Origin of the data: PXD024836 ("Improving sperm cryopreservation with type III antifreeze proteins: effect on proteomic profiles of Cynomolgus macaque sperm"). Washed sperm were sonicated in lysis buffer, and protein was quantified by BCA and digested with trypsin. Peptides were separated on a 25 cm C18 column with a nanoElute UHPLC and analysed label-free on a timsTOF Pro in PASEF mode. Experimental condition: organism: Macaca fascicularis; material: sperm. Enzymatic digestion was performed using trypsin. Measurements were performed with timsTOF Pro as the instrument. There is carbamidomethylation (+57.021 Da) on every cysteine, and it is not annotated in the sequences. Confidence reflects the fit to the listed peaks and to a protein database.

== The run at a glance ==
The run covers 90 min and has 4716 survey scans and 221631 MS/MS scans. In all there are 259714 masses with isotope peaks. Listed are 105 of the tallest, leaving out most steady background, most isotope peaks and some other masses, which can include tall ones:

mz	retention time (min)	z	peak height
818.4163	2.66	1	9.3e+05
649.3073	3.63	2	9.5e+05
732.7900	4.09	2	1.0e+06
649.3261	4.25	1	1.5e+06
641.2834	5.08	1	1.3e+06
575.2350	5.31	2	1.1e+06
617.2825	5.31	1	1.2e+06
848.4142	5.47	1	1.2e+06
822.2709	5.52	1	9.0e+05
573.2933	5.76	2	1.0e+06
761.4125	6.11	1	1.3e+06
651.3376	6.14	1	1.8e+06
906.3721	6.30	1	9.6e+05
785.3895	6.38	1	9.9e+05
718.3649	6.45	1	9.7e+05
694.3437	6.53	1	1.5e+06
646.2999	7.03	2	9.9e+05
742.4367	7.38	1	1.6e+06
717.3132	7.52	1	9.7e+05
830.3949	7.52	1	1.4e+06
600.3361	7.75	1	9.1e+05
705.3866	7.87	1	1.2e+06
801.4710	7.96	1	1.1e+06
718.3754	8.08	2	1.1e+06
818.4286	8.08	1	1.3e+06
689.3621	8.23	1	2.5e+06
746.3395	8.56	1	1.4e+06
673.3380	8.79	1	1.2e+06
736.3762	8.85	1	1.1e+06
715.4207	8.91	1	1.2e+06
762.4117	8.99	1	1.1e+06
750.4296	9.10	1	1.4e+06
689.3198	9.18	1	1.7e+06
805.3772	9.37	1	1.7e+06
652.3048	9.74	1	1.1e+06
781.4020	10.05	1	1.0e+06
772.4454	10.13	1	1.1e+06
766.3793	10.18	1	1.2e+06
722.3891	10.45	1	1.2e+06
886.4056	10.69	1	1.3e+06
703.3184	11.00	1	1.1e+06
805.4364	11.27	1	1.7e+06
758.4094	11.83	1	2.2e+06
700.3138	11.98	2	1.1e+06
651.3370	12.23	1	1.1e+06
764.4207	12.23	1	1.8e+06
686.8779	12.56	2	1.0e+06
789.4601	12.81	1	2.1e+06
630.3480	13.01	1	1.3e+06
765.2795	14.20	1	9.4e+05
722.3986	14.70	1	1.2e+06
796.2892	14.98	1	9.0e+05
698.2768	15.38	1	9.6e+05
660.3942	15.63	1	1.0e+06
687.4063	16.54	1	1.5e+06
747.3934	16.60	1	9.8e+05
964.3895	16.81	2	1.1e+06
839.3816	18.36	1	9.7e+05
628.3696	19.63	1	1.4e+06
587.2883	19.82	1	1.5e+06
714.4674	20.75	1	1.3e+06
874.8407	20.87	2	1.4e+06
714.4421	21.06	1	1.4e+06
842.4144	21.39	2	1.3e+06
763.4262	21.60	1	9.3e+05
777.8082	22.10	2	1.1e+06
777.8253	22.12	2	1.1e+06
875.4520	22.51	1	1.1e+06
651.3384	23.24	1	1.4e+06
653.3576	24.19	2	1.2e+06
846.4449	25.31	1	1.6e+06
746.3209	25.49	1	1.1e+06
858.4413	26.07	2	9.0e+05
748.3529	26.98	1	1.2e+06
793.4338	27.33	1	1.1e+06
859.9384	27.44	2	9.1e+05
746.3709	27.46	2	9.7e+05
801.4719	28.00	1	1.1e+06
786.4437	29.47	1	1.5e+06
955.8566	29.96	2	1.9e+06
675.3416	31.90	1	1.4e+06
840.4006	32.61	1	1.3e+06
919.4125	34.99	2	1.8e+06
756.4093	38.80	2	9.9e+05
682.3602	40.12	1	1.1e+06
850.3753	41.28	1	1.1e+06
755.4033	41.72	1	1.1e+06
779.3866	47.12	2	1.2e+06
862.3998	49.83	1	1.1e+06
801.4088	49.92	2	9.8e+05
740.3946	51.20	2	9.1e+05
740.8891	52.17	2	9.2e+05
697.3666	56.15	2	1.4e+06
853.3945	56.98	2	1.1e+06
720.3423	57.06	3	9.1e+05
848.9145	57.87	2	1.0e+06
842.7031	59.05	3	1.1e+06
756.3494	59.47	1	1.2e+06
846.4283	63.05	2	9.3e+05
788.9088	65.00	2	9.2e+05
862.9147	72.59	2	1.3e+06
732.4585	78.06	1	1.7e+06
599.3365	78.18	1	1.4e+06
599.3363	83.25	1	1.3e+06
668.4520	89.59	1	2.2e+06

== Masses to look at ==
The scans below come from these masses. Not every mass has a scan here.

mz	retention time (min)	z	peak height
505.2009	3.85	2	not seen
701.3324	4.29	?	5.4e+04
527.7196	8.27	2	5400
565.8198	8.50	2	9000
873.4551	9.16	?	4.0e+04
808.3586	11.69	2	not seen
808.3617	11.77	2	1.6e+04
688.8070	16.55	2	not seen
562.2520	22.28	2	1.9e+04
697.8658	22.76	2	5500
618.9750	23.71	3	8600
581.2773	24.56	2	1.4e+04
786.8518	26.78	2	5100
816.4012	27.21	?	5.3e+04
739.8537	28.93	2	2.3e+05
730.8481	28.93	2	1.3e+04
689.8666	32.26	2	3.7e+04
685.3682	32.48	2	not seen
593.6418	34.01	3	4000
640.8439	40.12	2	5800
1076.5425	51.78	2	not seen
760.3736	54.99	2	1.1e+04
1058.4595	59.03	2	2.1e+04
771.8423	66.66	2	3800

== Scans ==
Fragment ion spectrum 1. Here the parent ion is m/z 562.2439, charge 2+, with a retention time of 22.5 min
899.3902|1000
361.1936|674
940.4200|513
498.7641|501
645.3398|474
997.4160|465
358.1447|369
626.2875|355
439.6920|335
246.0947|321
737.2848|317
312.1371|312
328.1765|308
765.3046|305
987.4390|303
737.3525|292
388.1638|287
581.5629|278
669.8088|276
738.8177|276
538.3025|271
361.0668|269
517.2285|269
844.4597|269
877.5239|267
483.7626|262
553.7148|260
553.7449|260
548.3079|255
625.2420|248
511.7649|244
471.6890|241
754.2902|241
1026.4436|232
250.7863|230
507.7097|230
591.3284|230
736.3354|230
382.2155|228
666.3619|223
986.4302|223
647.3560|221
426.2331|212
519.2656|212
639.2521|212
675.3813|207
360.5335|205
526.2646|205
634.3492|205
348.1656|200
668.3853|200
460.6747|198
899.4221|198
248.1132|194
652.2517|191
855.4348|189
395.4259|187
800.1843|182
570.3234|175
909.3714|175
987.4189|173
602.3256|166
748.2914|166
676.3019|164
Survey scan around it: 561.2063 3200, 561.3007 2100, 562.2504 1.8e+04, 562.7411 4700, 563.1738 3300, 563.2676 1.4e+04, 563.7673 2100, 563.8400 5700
Plausible peptides:
* HSYPYDWR 0.95
Peak identities: y2 = 361.1936; b3 = 388.1638; parent-NH3²⁺ = 553.7449; y5 = 736.3354; y6 = 899.3902; y7 = 986.4302

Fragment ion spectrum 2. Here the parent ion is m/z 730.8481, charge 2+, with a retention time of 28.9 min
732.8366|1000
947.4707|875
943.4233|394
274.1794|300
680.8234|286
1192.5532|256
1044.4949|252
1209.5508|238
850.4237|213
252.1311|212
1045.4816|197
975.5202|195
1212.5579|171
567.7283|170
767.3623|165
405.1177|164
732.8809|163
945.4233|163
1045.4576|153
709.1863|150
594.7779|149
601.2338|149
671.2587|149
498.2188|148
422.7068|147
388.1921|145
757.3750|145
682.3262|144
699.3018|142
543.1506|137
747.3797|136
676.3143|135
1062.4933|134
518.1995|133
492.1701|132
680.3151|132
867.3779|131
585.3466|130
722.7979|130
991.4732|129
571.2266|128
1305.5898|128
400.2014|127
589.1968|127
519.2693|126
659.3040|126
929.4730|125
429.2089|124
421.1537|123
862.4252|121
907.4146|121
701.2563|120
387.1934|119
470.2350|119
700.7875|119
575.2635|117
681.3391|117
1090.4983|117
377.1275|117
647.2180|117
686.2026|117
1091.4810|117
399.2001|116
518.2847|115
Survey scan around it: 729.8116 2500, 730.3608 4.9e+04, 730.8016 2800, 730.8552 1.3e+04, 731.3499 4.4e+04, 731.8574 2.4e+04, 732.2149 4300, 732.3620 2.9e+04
Plausible peptides:
* T(-18.01)PAFAESVTEGDVR 0.35
* another sequence or form 0.65
Peak identities: b3 = 252.1311; y2 = 274.1794; y7²⁺ = 388.1921; b4 = 399.2001; y8-H2O²⁺ = 422.7068; y4-NH3 = 429.2089; b5 = 470.2350; y5 = 575.2635; y6-NH3 = 659.3040; y6 = 676.3143; y13-H2O²⁺ = 680.3151; y13-NH3²⁺ = 680.8234; y7-H2O = 757.3750; b8-H2O = 767.3623; y8 = 862.4252; y9 = 991.4732; y10-H2O = 1044.4949; y10-NH3 = 1045.4816; y10 = 1062.4933; y11-NH3 = 1192.5532; y11 = 1209.5508

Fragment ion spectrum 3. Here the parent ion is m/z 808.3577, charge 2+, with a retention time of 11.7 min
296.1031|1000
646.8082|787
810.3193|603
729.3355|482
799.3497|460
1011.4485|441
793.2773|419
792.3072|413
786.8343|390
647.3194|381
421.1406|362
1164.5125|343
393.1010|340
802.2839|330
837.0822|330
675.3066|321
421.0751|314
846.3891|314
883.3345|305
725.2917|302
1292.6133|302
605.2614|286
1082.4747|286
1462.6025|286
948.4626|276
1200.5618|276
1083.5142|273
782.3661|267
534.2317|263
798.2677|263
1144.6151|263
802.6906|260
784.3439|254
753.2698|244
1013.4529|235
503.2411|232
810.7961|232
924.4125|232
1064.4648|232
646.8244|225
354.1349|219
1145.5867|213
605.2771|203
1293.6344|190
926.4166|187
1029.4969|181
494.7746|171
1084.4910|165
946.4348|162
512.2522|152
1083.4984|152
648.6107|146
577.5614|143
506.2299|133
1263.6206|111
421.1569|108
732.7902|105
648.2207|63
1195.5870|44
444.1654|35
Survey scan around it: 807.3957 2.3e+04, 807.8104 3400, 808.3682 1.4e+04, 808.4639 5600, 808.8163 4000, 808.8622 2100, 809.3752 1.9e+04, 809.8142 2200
Plausible peptides:
* CYPLASGSSTAEGTSK 0.90
Peak identities: a2 = 296.1031; b3 = 421.1569; y5-H2O = 503.2411; y11²⁺ = 506.2299; b4 = 534.2317; b5 = 605.2771; y14²⁺ = 646.8244; parent-H2O²⁺ = 799.3497; y10 = 924.4125; y11 = 1011.4485; y12-H2O = 1064.4648; y12 = 1082.4747; y13 = 1195.5870; y14 = 1292.6133

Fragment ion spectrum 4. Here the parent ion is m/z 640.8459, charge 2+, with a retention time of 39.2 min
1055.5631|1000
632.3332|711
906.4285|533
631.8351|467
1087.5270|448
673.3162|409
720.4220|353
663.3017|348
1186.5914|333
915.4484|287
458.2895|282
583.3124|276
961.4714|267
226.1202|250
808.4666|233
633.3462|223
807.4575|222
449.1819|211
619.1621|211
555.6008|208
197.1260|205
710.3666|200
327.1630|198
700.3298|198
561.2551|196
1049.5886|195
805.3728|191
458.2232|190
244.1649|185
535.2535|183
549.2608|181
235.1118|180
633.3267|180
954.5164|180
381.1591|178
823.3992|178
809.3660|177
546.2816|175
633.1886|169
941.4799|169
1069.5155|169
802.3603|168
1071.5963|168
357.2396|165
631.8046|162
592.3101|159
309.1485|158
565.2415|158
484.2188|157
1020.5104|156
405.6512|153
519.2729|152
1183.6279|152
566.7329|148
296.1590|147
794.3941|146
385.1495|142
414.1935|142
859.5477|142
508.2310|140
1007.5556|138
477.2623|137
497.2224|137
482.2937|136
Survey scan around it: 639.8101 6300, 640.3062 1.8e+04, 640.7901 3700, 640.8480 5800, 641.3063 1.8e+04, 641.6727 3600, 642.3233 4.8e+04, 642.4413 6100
Plausible peptides:
* PQTFSYVTLPK 0.99
Peak identities: b2 = 226.1202; y2 = 244.1649; b3-H2O = 309.1485; b3 = 327.1630; y3 = 357.2396; y4 = 458.2895; internal-YVTL = 477.2623; y9-H2O²⁺ = 519.2729; b5 = 561.2551; y10-H2O²⁺ = 583.3124; y10²⁺ = 592.3101; parent-H2O²⁺ = 631.8351; parent-NH3²⁺ = 632.3332; y6 = 720.4220; b7-H2O = 805.3728; y7 = 807.4575; b7 = 823.3992; b8-H2O = 906.4285; y8 = 954.5164; b9-NH3 = 1020.5104; y9 = 1055.5631; y10 = 1183.6279

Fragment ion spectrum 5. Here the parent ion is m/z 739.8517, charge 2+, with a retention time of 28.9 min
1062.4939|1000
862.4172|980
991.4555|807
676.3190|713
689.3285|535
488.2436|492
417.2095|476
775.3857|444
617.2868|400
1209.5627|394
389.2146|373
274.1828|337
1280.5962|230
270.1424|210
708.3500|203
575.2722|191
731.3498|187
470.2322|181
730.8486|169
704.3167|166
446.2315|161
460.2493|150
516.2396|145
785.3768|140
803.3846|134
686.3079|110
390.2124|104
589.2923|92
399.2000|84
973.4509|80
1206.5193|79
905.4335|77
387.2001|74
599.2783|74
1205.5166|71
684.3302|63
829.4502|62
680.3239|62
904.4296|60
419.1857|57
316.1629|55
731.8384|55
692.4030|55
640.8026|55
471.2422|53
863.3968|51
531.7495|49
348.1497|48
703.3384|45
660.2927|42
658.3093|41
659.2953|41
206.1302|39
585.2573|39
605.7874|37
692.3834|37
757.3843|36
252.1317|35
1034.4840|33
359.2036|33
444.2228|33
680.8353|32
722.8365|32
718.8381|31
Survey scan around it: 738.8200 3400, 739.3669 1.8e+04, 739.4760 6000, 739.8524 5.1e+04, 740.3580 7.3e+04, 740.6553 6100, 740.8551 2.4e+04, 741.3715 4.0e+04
Plausible peptides:
* TPAFAESVTEGDVR 0.99
Peak identities: b3-H2O = 252.1317; b3 = 270.1424; y2 = 274.1828; internal-PAF = 316.1629; internal-FAE = 348.1497; internal-PAFA = 387.2001; y3 = 389.2146; b4-H2O = 399.2000; b4 = 417.2095; internal-AFAE = 419.1857; y4 = 446.2315; a5 = 460.2493; b5-H2O = 470.2322; b5 = 488.2436; internal-PAFAE = 516.2396; y10²⁺ = 531.7495; y5 = 575.2722; a6 = 589.2923; b6-H2O = 599.2783; b6 = 617.2868; y12²⁺ = 640.8026; y6-H2O = 658.3093; y6-NH3 = 659.2953; y6 = 676.3190; y13-H2O²⁺ = 680.3239; b7-H2O = 686.3079; y13²⁺ = 689.3285; b7 = 704.3167; parent-H2O²⁺ = 730.8486; parent-H2O²⁺ M+1 = 731.3498; y7 = 775.3857; b8-H2O = 785.3768; b8 = 803.3846; y8 = 862.4172; b9 = 904.4296; y9-H2O = 973.4509; y9 = 991.4555; y10 = 1062.4939; b12 = 1205.5166; b12 M+1 = 1206.5193; y11 = 1209.5627; y12 = 1280.5962

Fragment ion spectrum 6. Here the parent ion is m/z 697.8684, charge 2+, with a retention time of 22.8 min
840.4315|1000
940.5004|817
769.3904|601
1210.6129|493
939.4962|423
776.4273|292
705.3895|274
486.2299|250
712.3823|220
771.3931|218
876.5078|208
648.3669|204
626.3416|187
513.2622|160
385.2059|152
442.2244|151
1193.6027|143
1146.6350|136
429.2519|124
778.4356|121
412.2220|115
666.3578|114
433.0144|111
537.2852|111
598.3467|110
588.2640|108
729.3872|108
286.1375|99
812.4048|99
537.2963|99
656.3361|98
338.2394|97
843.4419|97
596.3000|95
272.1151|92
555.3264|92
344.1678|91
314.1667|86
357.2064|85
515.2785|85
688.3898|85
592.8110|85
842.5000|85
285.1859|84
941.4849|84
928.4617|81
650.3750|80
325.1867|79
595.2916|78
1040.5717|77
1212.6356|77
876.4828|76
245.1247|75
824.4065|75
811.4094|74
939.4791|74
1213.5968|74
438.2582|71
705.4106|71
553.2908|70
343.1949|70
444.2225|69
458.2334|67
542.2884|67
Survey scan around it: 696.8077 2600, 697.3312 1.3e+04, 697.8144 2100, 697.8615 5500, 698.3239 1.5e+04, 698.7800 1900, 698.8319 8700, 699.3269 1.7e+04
Plausible peptides:
* AIGDVVAGPM(+15.99)LAHK 0.80
* another sequence or form 0.20
Peak identities: internal-IGD = 286.1375; internal-DVV = 314.1667; internal-VAGP = 325.1867; y7²⁺ = 385.2059; b6-H2O = 537.2963; a7 = 598.3467; b7 = 626.3416; y6 = 712.3823; y7 = 769.3904; y8 = 840.4315; y9 = 939.4962; y12-NH3 = 1193.6027; y12 = 1210.6129

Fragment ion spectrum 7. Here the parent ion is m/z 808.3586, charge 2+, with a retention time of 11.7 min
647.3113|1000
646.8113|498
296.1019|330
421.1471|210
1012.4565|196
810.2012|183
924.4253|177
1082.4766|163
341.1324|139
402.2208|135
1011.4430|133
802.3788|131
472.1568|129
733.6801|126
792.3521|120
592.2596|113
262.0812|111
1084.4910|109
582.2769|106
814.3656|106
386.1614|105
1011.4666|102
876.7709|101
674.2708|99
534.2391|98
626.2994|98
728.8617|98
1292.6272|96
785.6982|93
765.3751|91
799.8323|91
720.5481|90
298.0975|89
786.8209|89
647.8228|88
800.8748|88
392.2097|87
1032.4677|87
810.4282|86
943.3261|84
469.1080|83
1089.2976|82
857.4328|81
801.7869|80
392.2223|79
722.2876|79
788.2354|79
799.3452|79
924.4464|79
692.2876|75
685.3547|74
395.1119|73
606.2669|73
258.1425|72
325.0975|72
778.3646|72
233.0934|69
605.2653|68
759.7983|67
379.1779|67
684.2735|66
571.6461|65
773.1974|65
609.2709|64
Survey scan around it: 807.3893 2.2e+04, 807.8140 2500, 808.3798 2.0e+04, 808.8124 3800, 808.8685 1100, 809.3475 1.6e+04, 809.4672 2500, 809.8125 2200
Same precursor as scan 3 and at about the same time. The peaks in common include that scan's b3, b4, b5, y10, y11, y12, y14 and y14²⁺.
Plausible peptides:
* CYPLASGSSTAEGTSK 0.90
Peak identities: a2 = 296.1019; y4 = 392.2097; b3 = 421.1471; b4 = 534.2391; b5 = 605.2653; y14²⁺ = 646.8113; b6 = 692.2876; parent-H2O²⁺ = 799.3452; parent-NH3²⁺ = 799.8323; y10 = 924.4253; y11 = 1011.4666; y12 = 1082.4766; y14 = 1292.6272

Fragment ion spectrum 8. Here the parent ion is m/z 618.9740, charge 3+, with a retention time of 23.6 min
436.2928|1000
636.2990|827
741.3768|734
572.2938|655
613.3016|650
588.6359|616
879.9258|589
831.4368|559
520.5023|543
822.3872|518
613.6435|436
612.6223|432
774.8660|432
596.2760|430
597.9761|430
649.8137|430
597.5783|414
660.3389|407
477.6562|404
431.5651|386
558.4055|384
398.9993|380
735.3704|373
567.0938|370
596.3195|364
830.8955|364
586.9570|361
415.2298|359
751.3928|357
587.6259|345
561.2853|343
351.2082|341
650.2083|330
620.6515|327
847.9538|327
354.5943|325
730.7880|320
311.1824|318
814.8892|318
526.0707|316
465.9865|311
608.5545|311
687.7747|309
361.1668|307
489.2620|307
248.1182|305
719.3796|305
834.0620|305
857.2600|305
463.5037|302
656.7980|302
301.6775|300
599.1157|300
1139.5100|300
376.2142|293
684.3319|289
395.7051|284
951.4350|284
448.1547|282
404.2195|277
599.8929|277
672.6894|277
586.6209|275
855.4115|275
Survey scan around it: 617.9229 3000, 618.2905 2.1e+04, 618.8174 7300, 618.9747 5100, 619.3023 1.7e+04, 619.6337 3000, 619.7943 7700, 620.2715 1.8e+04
Plausible peptides:
* PPIKPNAGEESVM(+15.99)NLDK 0.90
Peak identities: b7-NH3²⁺ = 351.2082; b4 = 436.2928; y4 = 489.2620; y16³⁺ = 586.6209; y16³⁺ M+1 = 586.9570; parent-NH3³⁺ = 613.3016; y5 = 636.2990; y6 = 735.3704; y7 = 822.3872; y15²⁺ = 830.8955; y8 = 951.4350

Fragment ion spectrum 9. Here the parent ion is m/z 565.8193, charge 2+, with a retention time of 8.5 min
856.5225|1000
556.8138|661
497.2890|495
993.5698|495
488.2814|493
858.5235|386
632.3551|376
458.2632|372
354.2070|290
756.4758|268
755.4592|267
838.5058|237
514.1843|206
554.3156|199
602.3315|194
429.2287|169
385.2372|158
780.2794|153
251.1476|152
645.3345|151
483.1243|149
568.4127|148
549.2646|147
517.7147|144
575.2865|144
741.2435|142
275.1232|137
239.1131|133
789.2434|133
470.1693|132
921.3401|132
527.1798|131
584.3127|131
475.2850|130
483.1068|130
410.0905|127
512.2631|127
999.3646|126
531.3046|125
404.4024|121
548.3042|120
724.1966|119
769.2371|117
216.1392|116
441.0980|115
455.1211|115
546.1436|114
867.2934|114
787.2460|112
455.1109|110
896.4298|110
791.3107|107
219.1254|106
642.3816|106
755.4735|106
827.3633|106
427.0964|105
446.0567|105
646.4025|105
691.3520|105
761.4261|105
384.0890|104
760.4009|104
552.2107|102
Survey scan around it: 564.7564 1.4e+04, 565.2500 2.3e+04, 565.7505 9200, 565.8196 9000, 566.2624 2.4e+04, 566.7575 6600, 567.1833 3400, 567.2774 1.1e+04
Plausible peptides:
* HHTLLASPVR 0.99
Peak identities: b2 = 275.1232; y3-NH3 = 354.2070; internal-LLAS = 385.2372; b8²⁺ = 429.2287; y4 = 458.2632; y9-H2O²⁺ = 488.2814; y9²⁺ = 497.2890; parent-H2O²⁺ = 556.8138; b5-H2O = 584.3127; b5 = 602.3315; y6 = 642.3816; y7 = 755.4735; b7 = 760.4009; y8-H2O = 838.5058; y8 = 856.5225; y9 = 993.5698

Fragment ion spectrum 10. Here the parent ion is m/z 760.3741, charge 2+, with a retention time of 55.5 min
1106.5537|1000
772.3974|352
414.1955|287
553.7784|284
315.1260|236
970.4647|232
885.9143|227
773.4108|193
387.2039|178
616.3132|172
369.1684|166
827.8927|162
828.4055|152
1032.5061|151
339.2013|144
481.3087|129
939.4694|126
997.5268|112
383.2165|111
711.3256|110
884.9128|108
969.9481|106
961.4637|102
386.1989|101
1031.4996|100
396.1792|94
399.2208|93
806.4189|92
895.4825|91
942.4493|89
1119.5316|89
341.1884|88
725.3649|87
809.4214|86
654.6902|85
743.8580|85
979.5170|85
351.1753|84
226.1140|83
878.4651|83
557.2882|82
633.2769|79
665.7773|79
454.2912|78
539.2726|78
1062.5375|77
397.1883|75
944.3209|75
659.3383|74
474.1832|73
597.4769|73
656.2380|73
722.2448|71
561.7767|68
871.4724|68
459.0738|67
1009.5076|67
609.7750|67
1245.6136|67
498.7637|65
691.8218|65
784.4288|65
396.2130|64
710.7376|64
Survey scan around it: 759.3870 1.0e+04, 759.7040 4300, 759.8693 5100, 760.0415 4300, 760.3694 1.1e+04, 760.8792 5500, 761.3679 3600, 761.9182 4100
Plausible peptides:
* GEAGVPAEFSIWTR 0.90
Peak identities: b4 = 315.1260; a5 = 386.1989; b5-H2O = 396.1792; b5 = 414.1955; y9²⁺ = 553.7784; b8 = 711.3256; y6 = 809.4214; y8 = 1009.5076; y9 = 1106.5537; y11-NH3 = 1245.6136
Apparently also in the isolation window: GPAIGIDLGTTYSCVGVFQHGK (3+, m/z 759.70): b4 = 339.2013; y3 = 341.1884; y5 = 616.3132; y8 = 871.4724; b10 = 895.4825; y9 = 1031.4996

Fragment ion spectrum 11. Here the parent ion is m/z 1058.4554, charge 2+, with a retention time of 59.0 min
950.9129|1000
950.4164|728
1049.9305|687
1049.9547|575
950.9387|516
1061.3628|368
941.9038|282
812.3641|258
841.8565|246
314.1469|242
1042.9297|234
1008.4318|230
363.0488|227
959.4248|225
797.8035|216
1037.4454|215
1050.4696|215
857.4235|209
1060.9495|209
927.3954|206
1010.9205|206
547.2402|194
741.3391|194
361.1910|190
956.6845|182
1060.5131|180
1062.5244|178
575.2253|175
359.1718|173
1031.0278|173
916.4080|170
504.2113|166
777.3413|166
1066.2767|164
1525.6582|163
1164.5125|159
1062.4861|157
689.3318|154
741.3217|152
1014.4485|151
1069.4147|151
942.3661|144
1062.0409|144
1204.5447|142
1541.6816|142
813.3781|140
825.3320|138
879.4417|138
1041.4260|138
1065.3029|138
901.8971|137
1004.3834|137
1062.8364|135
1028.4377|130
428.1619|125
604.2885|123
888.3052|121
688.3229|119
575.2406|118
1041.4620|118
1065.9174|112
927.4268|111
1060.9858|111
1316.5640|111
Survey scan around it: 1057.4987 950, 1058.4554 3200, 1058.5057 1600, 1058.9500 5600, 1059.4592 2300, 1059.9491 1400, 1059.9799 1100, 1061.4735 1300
Plausible peptides:
* TDPNFINNCLDAHNEWR 0.99
Peak identities: y2 = 361.1910; b5 = 575.2406; y4 = 604.2885; b6 = 688.3229; y5 = 741.3391; y6 = 812.3641; y14²⁺ = 901.8971; b8 = 916.4080; y7 = 927.3954; y15-NH3²⁺ = 941.9038; y15²⁺ = 950.4164; y15²⁺ M+1 = 950.9129; parent-NH3²⁺ = 1049.9547; y12 = 1541.6816

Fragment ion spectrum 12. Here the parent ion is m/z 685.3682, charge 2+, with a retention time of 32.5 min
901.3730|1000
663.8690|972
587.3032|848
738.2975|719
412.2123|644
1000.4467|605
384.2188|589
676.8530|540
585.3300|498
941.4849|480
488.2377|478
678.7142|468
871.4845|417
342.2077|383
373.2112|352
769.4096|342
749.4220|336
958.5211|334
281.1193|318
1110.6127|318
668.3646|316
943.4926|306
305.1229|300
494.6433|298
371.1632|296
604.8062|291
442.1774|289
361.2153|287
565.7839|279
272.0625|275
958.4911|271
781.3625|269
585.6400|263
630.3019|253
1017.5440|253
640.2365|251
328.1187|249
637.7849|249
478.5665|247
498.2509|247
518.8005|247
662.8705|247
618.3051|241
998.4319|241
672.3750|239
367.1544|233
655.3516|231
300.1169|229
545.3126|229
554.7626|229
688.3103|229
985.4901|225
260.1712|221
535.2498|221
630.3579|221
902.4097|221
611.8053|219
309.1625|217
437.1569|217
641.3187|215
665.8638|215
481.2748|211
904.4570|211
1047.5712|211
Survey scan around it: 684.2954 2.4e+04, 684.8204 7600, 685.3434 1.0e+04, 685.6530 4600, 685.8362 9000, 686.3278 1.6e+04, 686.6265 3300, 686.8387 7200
Plausible peptides:
* SPNISLK(+43.01)VDPTR 0.40
* another sequence or form 0.60
Peak identities: b3-H2O = 281.1193; y3 = 373.2112; a4 = 384.2188; b4 = 412.2123; y4 = 488.2377; y5 = 587.3032; parent-NH3²⁺ = 676.8530; y7 = 871.4845; y8-NH3 = 941.4849; y8 = 958.5211

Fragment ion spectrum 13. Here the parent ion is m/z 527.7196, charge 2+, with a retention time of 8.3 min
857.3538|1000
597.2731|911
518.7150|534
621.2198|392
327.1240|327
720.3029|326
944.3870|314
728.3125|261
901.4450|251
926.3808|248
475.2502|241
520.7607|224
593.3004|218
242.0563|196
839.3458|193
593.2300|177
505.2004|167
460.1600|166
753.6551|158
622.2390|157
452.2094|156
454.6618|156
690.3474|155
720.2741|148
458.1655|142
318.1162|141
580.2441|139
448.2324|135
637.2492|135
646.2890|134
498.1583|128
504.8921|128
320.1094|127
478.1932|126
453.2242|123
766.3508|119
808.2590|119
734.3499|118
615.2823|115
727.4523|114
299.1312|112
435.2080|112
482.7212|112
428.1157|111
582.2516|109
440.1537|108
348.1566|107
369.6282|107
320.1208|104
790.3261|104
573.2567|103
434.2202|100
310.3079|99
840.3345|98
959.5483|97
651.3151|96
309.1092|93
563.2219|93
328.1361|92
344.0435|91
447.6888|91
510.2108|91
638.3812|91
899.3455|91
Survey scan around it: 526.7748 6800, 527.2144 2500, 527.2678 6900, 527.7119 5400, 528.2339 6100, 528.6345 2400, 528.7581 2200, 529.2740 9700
Plausible peptides:
* QS(-18.01)EMYVCR 0.80
* another sequence or form 0.20
Peak identities: a3 = 299.1312; y2-NH3 = 318.1162; b3 = 327.1240; y3 = 434.2202; b4-H2O = 440.1537; b4 = 458.1655; parent-H2O²⁺ = 518.7150; y4-NH3 = 580.2441; a5 = 593.2300; y4 = 597.2731; b5 = 621.2198; b6 = 720.3029; y5 = 728.3125; y6-H2O = 839.3458; y6-NH3 = 840.3345; y6 = 857.3538; y7 = 926.3808

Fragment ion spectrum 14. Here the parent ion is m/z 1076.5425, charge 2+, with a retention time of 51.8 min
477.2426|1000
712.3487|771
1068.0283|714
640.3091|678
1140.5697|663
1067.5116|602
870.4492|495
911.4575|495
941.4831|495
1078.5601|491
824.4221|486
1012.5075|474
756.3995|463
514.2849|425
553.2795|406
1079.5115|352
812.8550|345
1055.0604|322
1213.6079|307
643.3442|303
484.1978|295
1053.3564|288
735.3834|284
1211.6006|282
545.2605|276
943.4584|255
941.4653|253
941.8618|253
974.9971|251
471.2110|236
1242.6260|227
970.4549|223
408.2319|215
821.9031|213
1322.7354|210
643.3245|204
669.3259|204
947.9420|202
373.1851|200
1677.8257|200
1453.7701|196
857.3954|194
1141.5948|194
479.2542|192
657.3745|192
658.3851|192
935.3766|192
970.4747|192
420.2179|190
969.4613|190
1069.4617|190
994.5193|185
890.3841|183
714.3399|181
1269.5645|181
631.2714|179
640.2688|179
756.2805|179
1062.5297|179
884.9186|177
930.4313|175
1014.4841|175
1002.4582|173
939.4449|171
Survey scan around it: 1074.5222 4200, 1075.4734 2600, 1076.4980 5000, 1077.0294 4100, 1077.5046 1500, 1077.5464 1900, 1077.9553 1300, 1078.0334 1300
Plausible peptides:
* VLTAEELNAAQTSIAYGCIK 0.99
Peak identities: y3 = 420.2179; y4 = 477.2426; b5 = 514.2849; y5 = 640.3091; b6 = 643.3245; b7 = 756.3995; y7 = 824.4221; b8 = 870.4492; y8 = 911.4575; b9 = 941.4831; y18²⁺ = 970.4747; b10-H2O = 994.5193; y9 = 1012.5075; parent-NH3²⁺ = 1068.0283; b11 = 1140.5697; y11 = 1211.6006

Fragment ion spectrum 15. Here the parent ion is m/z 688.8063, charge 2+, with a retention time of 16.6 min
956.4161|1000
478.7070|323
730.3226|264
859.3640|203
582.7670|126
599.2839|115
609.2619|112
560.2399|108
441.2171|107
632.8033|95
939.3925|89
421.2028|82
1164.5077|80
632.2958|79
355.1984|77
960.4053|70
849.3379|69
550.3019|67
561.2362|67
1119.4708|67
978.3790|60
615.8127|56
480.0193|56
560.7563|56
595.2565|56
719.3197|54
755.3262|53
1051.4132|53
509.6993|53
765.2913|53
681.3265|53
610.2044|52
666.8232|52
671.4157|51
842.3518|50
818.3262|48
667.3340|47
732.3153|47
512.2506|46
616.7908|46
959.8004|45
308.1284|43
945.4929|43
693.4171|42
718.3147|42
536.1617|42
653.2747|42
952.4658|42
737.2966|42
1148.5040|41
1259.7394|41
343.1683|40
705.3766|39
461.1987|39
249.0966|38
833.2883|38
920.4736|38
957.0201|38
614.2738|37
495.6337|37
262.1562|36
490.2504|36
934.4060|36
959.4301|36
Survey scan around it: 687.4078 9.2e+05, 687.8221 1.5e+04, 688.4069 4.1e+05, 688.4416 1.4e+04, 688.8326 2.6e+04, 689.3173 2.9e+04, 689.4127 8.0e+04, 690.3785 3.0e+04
Plausible peptides:
* GSLYPEMSAHER 0.99
Peak identities: b4 = 421.2028; y3 = 441.2171; y8²⁺ = 478.7070; y4 = 512.2506; y9²⁺ = 560.2399; y5 = 599.2839; y10²⁺ = 616.7908; y6 = 730.3226; y7-NH3 = 842.3518; y7 = 859.3640; y8-NH3 = 939.3925; y8 = 956.4161; y9 = 1119.4708

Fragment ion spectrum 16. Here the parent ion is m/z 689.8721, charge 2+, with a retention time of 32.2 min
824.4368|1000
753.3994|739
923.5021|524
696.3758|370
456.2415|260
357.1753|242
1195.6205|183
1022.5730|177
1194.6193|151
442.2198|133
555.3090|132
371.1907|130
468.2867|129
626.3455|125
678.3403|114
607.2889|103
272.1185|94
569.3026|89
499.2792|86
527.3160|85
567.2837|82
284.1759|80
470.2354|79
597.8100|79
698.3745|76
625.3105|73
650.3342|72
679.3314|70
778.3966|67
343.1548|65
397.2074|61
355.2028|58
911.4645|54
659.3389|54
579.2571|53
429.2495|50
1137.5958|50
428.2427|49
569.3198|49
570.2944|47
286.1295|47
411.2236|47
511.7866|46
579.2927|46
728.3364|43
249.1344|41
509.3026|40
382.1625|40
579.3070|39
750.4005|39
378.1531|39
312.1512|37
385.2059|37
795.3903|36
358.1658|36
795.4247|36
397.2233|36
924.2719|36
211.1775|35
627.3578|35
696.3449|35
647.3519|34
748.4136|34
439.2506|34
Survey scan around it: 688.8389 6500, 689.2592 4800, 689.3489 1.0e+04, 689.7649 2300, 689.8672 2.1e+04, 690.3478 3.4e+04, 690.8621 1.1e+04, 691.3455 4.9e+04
Plausible peptides:
* AIGDVVAGPMLAHK 0.99
Peak identities: y3 = 355.2028; b4 = 357.1753; internal-GDVV = 371.1907; internal-IGDV = 385.2059; b5 = 456.2415; y4 = 468.2867; y10²⁺ = 511.7866; a6 = 527.3160; b6 = 555.3090; y11²⁺ = 569.3026; y12²⁺ = 597.8100; b7 = 626.3455; y6 = 696.3758; y7 = 753.3994; y8 = 824.4368; b10 = 911.4645; y9 = 923.5021; y10 = 1022.5730; y11 = 1137.5958; y12 = 1194.6193; y12 M+1 = 1195.6205

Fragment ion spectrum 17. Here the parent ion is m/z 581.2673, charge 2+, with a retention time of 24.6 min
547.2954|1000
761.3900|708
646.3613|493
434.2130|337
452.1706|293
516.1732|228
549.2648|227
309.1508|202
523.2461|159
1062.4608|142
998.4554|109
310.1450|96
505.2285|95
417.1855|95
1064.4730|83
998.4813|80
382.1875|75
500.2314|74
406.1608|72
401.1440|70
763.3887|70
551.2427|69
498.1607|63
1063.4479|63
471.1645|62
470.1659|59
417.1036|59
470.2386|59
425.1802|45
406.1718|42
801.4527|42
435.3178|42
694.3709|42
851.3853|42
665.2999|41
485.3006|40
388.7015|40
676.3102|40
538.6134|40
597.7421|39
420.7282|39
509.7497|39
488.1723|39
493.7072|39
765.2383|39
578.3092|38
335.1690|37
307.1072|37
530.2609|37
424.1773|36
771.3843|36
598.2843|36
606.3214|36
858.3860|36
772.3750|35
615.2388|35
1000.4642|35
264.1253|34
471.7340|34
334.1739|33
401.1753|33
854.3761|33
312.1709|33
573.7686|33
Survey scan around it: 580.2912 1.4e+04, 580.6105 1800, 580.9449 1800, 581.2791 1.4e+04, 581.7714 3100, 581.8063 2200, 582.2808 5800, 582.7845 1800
Plausible peptides:
* VD(-18.01)GM(+15.99)DVLCVR 0.85
* another sequence or form 0.15
Peak identities: b4 = 401.1440; internal-D(-18.01)GM(+15.99)D = 417.1036; y3-NH3 = 417.1855; y3 = 434.2130; b5-CH4SO = 452.1706; a5 = 488.1723; b5-H2O = 498.1607; b5 = 516.1732; y4 = 547.2954; parent-CH4SO²⁺ = 549.2648; b6-CH4SO = 551.2427; b6 = 615.2388; y5 = 646.3613; y6 = 761.3900; y9-CH4SO = 998.4554; y9 = 1062.4608

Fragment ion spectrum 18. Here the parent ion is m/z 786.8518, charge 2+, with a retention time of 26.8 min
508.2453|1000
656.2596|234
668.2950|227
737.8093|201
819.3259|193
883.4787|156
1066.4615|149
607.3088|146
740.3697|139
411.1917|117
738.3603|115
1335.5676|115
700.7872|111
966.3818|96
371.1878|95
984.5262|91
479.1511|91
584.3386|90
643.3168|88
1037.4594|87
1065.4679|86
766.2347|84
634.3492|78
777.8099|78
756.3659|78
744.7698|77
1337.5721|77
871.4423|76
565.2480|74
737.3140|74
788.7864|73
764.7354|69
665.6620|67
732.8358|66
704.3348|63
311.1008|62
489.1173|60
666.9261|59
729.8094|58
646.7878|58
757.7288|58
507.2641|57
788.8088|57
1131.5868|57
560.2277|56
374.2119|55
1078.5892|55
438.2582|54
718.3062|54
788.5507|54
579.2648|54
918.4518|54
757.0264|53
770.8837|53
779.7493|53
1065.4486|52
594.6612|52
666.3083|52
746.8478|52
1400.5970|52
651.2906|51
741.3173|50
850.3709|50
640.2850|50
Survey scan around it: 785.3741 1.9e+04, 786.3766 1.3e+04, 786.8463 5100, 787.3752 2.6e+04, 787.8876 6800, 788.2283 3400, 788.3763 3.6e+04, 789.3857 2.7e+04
Plausible peptides:
* VHCCVYFVPPTGH 0.99
Peak identities: y4 = 411.1917; y5 = 508.2453; y6 = 607.3088; b5 = 656.2596; y12²⁺ = 737.3140; b6 = 819.3259; b7 = 966.3818; a8 = 1037.4594; b8 = 1065.4679

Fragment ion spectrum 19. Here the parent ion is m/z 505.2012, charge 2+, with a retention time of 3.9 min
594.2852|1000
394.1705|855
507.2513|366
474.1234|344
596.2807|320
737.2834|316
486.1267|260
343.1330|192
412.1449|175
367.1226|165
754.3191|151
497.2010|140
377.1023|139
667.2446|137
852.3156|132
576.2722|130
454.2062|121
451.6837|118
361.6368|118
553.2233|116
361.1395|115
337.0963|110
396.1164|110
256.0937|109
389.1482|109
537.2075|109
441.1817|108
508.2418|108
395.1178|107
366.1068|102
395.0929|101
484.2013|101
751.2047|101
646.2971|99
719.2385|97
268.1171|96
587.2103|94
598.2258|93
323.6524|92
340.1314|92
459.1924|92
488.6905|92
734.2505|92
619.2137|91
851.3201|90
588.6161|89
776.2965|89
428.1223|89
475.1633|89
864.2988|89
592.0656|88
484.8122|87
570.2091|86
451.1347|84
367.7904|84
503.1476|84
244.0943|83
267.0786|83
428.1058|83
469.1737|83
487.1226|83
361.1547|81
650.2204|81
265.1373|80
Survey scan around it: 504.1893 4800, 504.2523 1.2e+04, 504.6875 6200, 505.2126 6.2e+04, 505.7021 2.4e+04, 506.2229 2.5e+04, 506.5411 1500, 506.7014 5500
Plausible peptides:
* GES(-18.01)CSLCSK 0.50
* GE(-18.01)SCSLCSK 0.40
The peaks do not settle the modification site.
Peak identities (first sequence): b3 = 256.0937; y3 = 394.1705; b5 = 503.1476; y4 = 507.2513; y5-H2O = 576.2722; y5 = 594.2852; b6-H2O = 598.2258; y6-NH3 = 737.2834; y6 = 754.3191

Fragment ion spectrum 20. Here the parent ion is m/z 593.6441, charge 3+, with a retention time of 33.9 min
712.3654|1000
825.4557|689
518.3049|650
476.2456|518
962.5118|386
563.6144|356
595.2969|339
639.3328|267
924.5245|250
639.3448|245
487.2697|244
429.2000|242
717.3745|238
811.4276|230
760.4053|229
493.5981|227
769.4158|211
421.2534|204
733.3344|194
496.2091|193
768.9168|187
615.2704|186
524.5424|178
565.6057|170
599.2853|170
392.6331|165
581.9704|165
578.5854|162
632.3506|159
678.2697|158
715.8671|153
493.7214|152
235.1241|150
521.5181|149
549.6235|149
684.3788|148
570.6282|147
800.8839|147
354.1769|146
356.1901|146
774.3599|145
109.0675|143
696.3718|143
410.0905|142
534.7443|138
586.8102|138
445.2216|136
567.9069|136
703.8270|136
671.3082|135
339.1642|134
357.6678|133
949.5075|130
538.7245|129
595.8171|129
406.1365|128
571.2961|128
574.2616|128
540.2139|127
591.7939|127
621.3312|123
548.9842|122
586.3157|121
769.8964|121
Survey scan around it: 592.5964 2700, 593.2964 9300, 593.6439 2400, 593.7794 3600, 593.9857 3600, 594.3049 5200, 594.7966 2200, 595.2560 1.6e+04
Plausible peptides:
* NQIFSNLHIVHPTMK 0.40
* another sequence or form 0.60
Peak identities: b3-NH3 = 339.1642; b3 = 356.1901; y4 = 476.2456; internal-HIVH = 487.2697; y10-H2O²⁺ = 586.3157; y10-NH3²⁺ = 586.8102; y5-H2O = 595.2969; y12²⁺ = 712.3654; y13-NH3²⁺ = 760.4053; y13²⁺ = 768.9168; y13²⁺ M+1 = 769.4158; y7 = 825.4557; y8 = 962.5118

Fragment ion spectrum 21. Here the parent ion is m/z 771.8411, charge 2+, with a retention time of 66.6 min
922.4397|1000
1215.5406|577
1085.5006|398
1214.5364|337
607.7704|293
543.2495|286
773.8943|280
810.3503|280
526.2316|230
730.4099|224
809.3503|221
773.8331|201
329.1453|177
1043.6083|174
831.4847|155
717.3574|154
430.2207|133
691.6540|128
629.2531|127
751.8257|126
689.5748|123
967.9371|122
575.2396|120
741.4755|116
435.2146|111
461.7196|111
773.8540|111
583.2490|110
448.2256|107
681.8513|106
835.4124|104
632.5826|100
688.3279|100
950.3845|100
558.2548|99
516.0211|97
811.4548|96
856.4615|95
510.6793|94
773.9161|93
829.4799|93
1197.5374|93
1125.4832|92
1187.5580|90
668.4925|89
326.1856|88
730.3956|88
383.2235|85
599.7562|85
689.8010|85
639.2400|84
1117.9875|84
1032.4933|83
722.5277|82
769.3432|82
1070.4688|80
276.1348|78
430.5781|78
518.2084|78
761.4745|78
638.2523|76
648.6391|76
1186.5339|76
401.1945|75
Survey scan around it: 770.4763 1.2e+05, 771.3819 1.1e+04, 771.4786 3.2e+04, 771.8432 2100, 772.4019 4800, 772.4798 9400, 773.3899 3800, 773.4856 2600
Plausible peptides:
* HPPTFDNLYEYF 0.45
* another sequence or form 0.55
Peak identities: y2 = 329.1453; b8²⁺ = 461.7196; b9²⁺ = 543.2495; internal-PTFDN = 575.2396; b10²⁺ = 607.7704; internal-PTFDNL = 688.3279; b7 = 809.3503; b8 = 922.4397; b9 = 1085.5006; a10 = 1186.5339; b10 = 1214.5364

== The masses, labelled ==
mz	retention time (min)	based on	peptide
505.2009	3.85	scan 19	GES(-18.01)CSLCSK (site uncertain)
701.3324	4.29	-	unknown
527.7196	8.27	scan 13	QS(-18.01)EMYVCR (uncertain)
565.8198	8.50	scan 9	HHTLLASPVR
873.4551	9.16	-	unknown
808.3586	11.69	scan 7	CYPLASGSSTAEGTSK
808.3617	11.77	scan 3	CYPLASGSSTAEGTSK
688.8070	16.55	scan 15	GSLYPEMSAHER
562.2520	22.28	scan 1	HSYPYDWR
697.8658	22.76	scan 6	AIGDVVAGPM(+15.99)LAHK (uncertain)
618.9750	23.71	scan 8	PPIKPNAGEESVM(+15.99)NLDK
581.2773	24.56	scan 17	VD(-18.01)GM(+15.99)DVLCVR
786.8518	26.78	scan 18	VHCCVYFVPPTGH
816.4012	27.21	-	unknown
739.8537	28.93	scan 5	TPAFAESVTEGDVR
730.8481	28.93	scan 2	T(-18.01)PAFAESVTEGDVR (only a guess)
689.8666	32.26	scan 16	AIGDVVAGPMLAHK
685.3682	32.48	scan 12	SPNISLK(+43.01)VDPTR (only a guess)
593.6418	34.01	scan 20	NQIFSNLHIVHPTMK (only a guess)
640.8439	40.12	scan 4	PQTFSYVTLPK
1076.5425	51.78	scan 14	VLTAEELNAAQTSIAYGCIK
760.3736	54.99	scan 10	GEAGVPAEFSIWTR
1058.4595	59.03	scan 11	TDPNFINNCLDAHNEWR
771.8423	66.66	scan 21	HPPTFDNLYEYF (only a guess)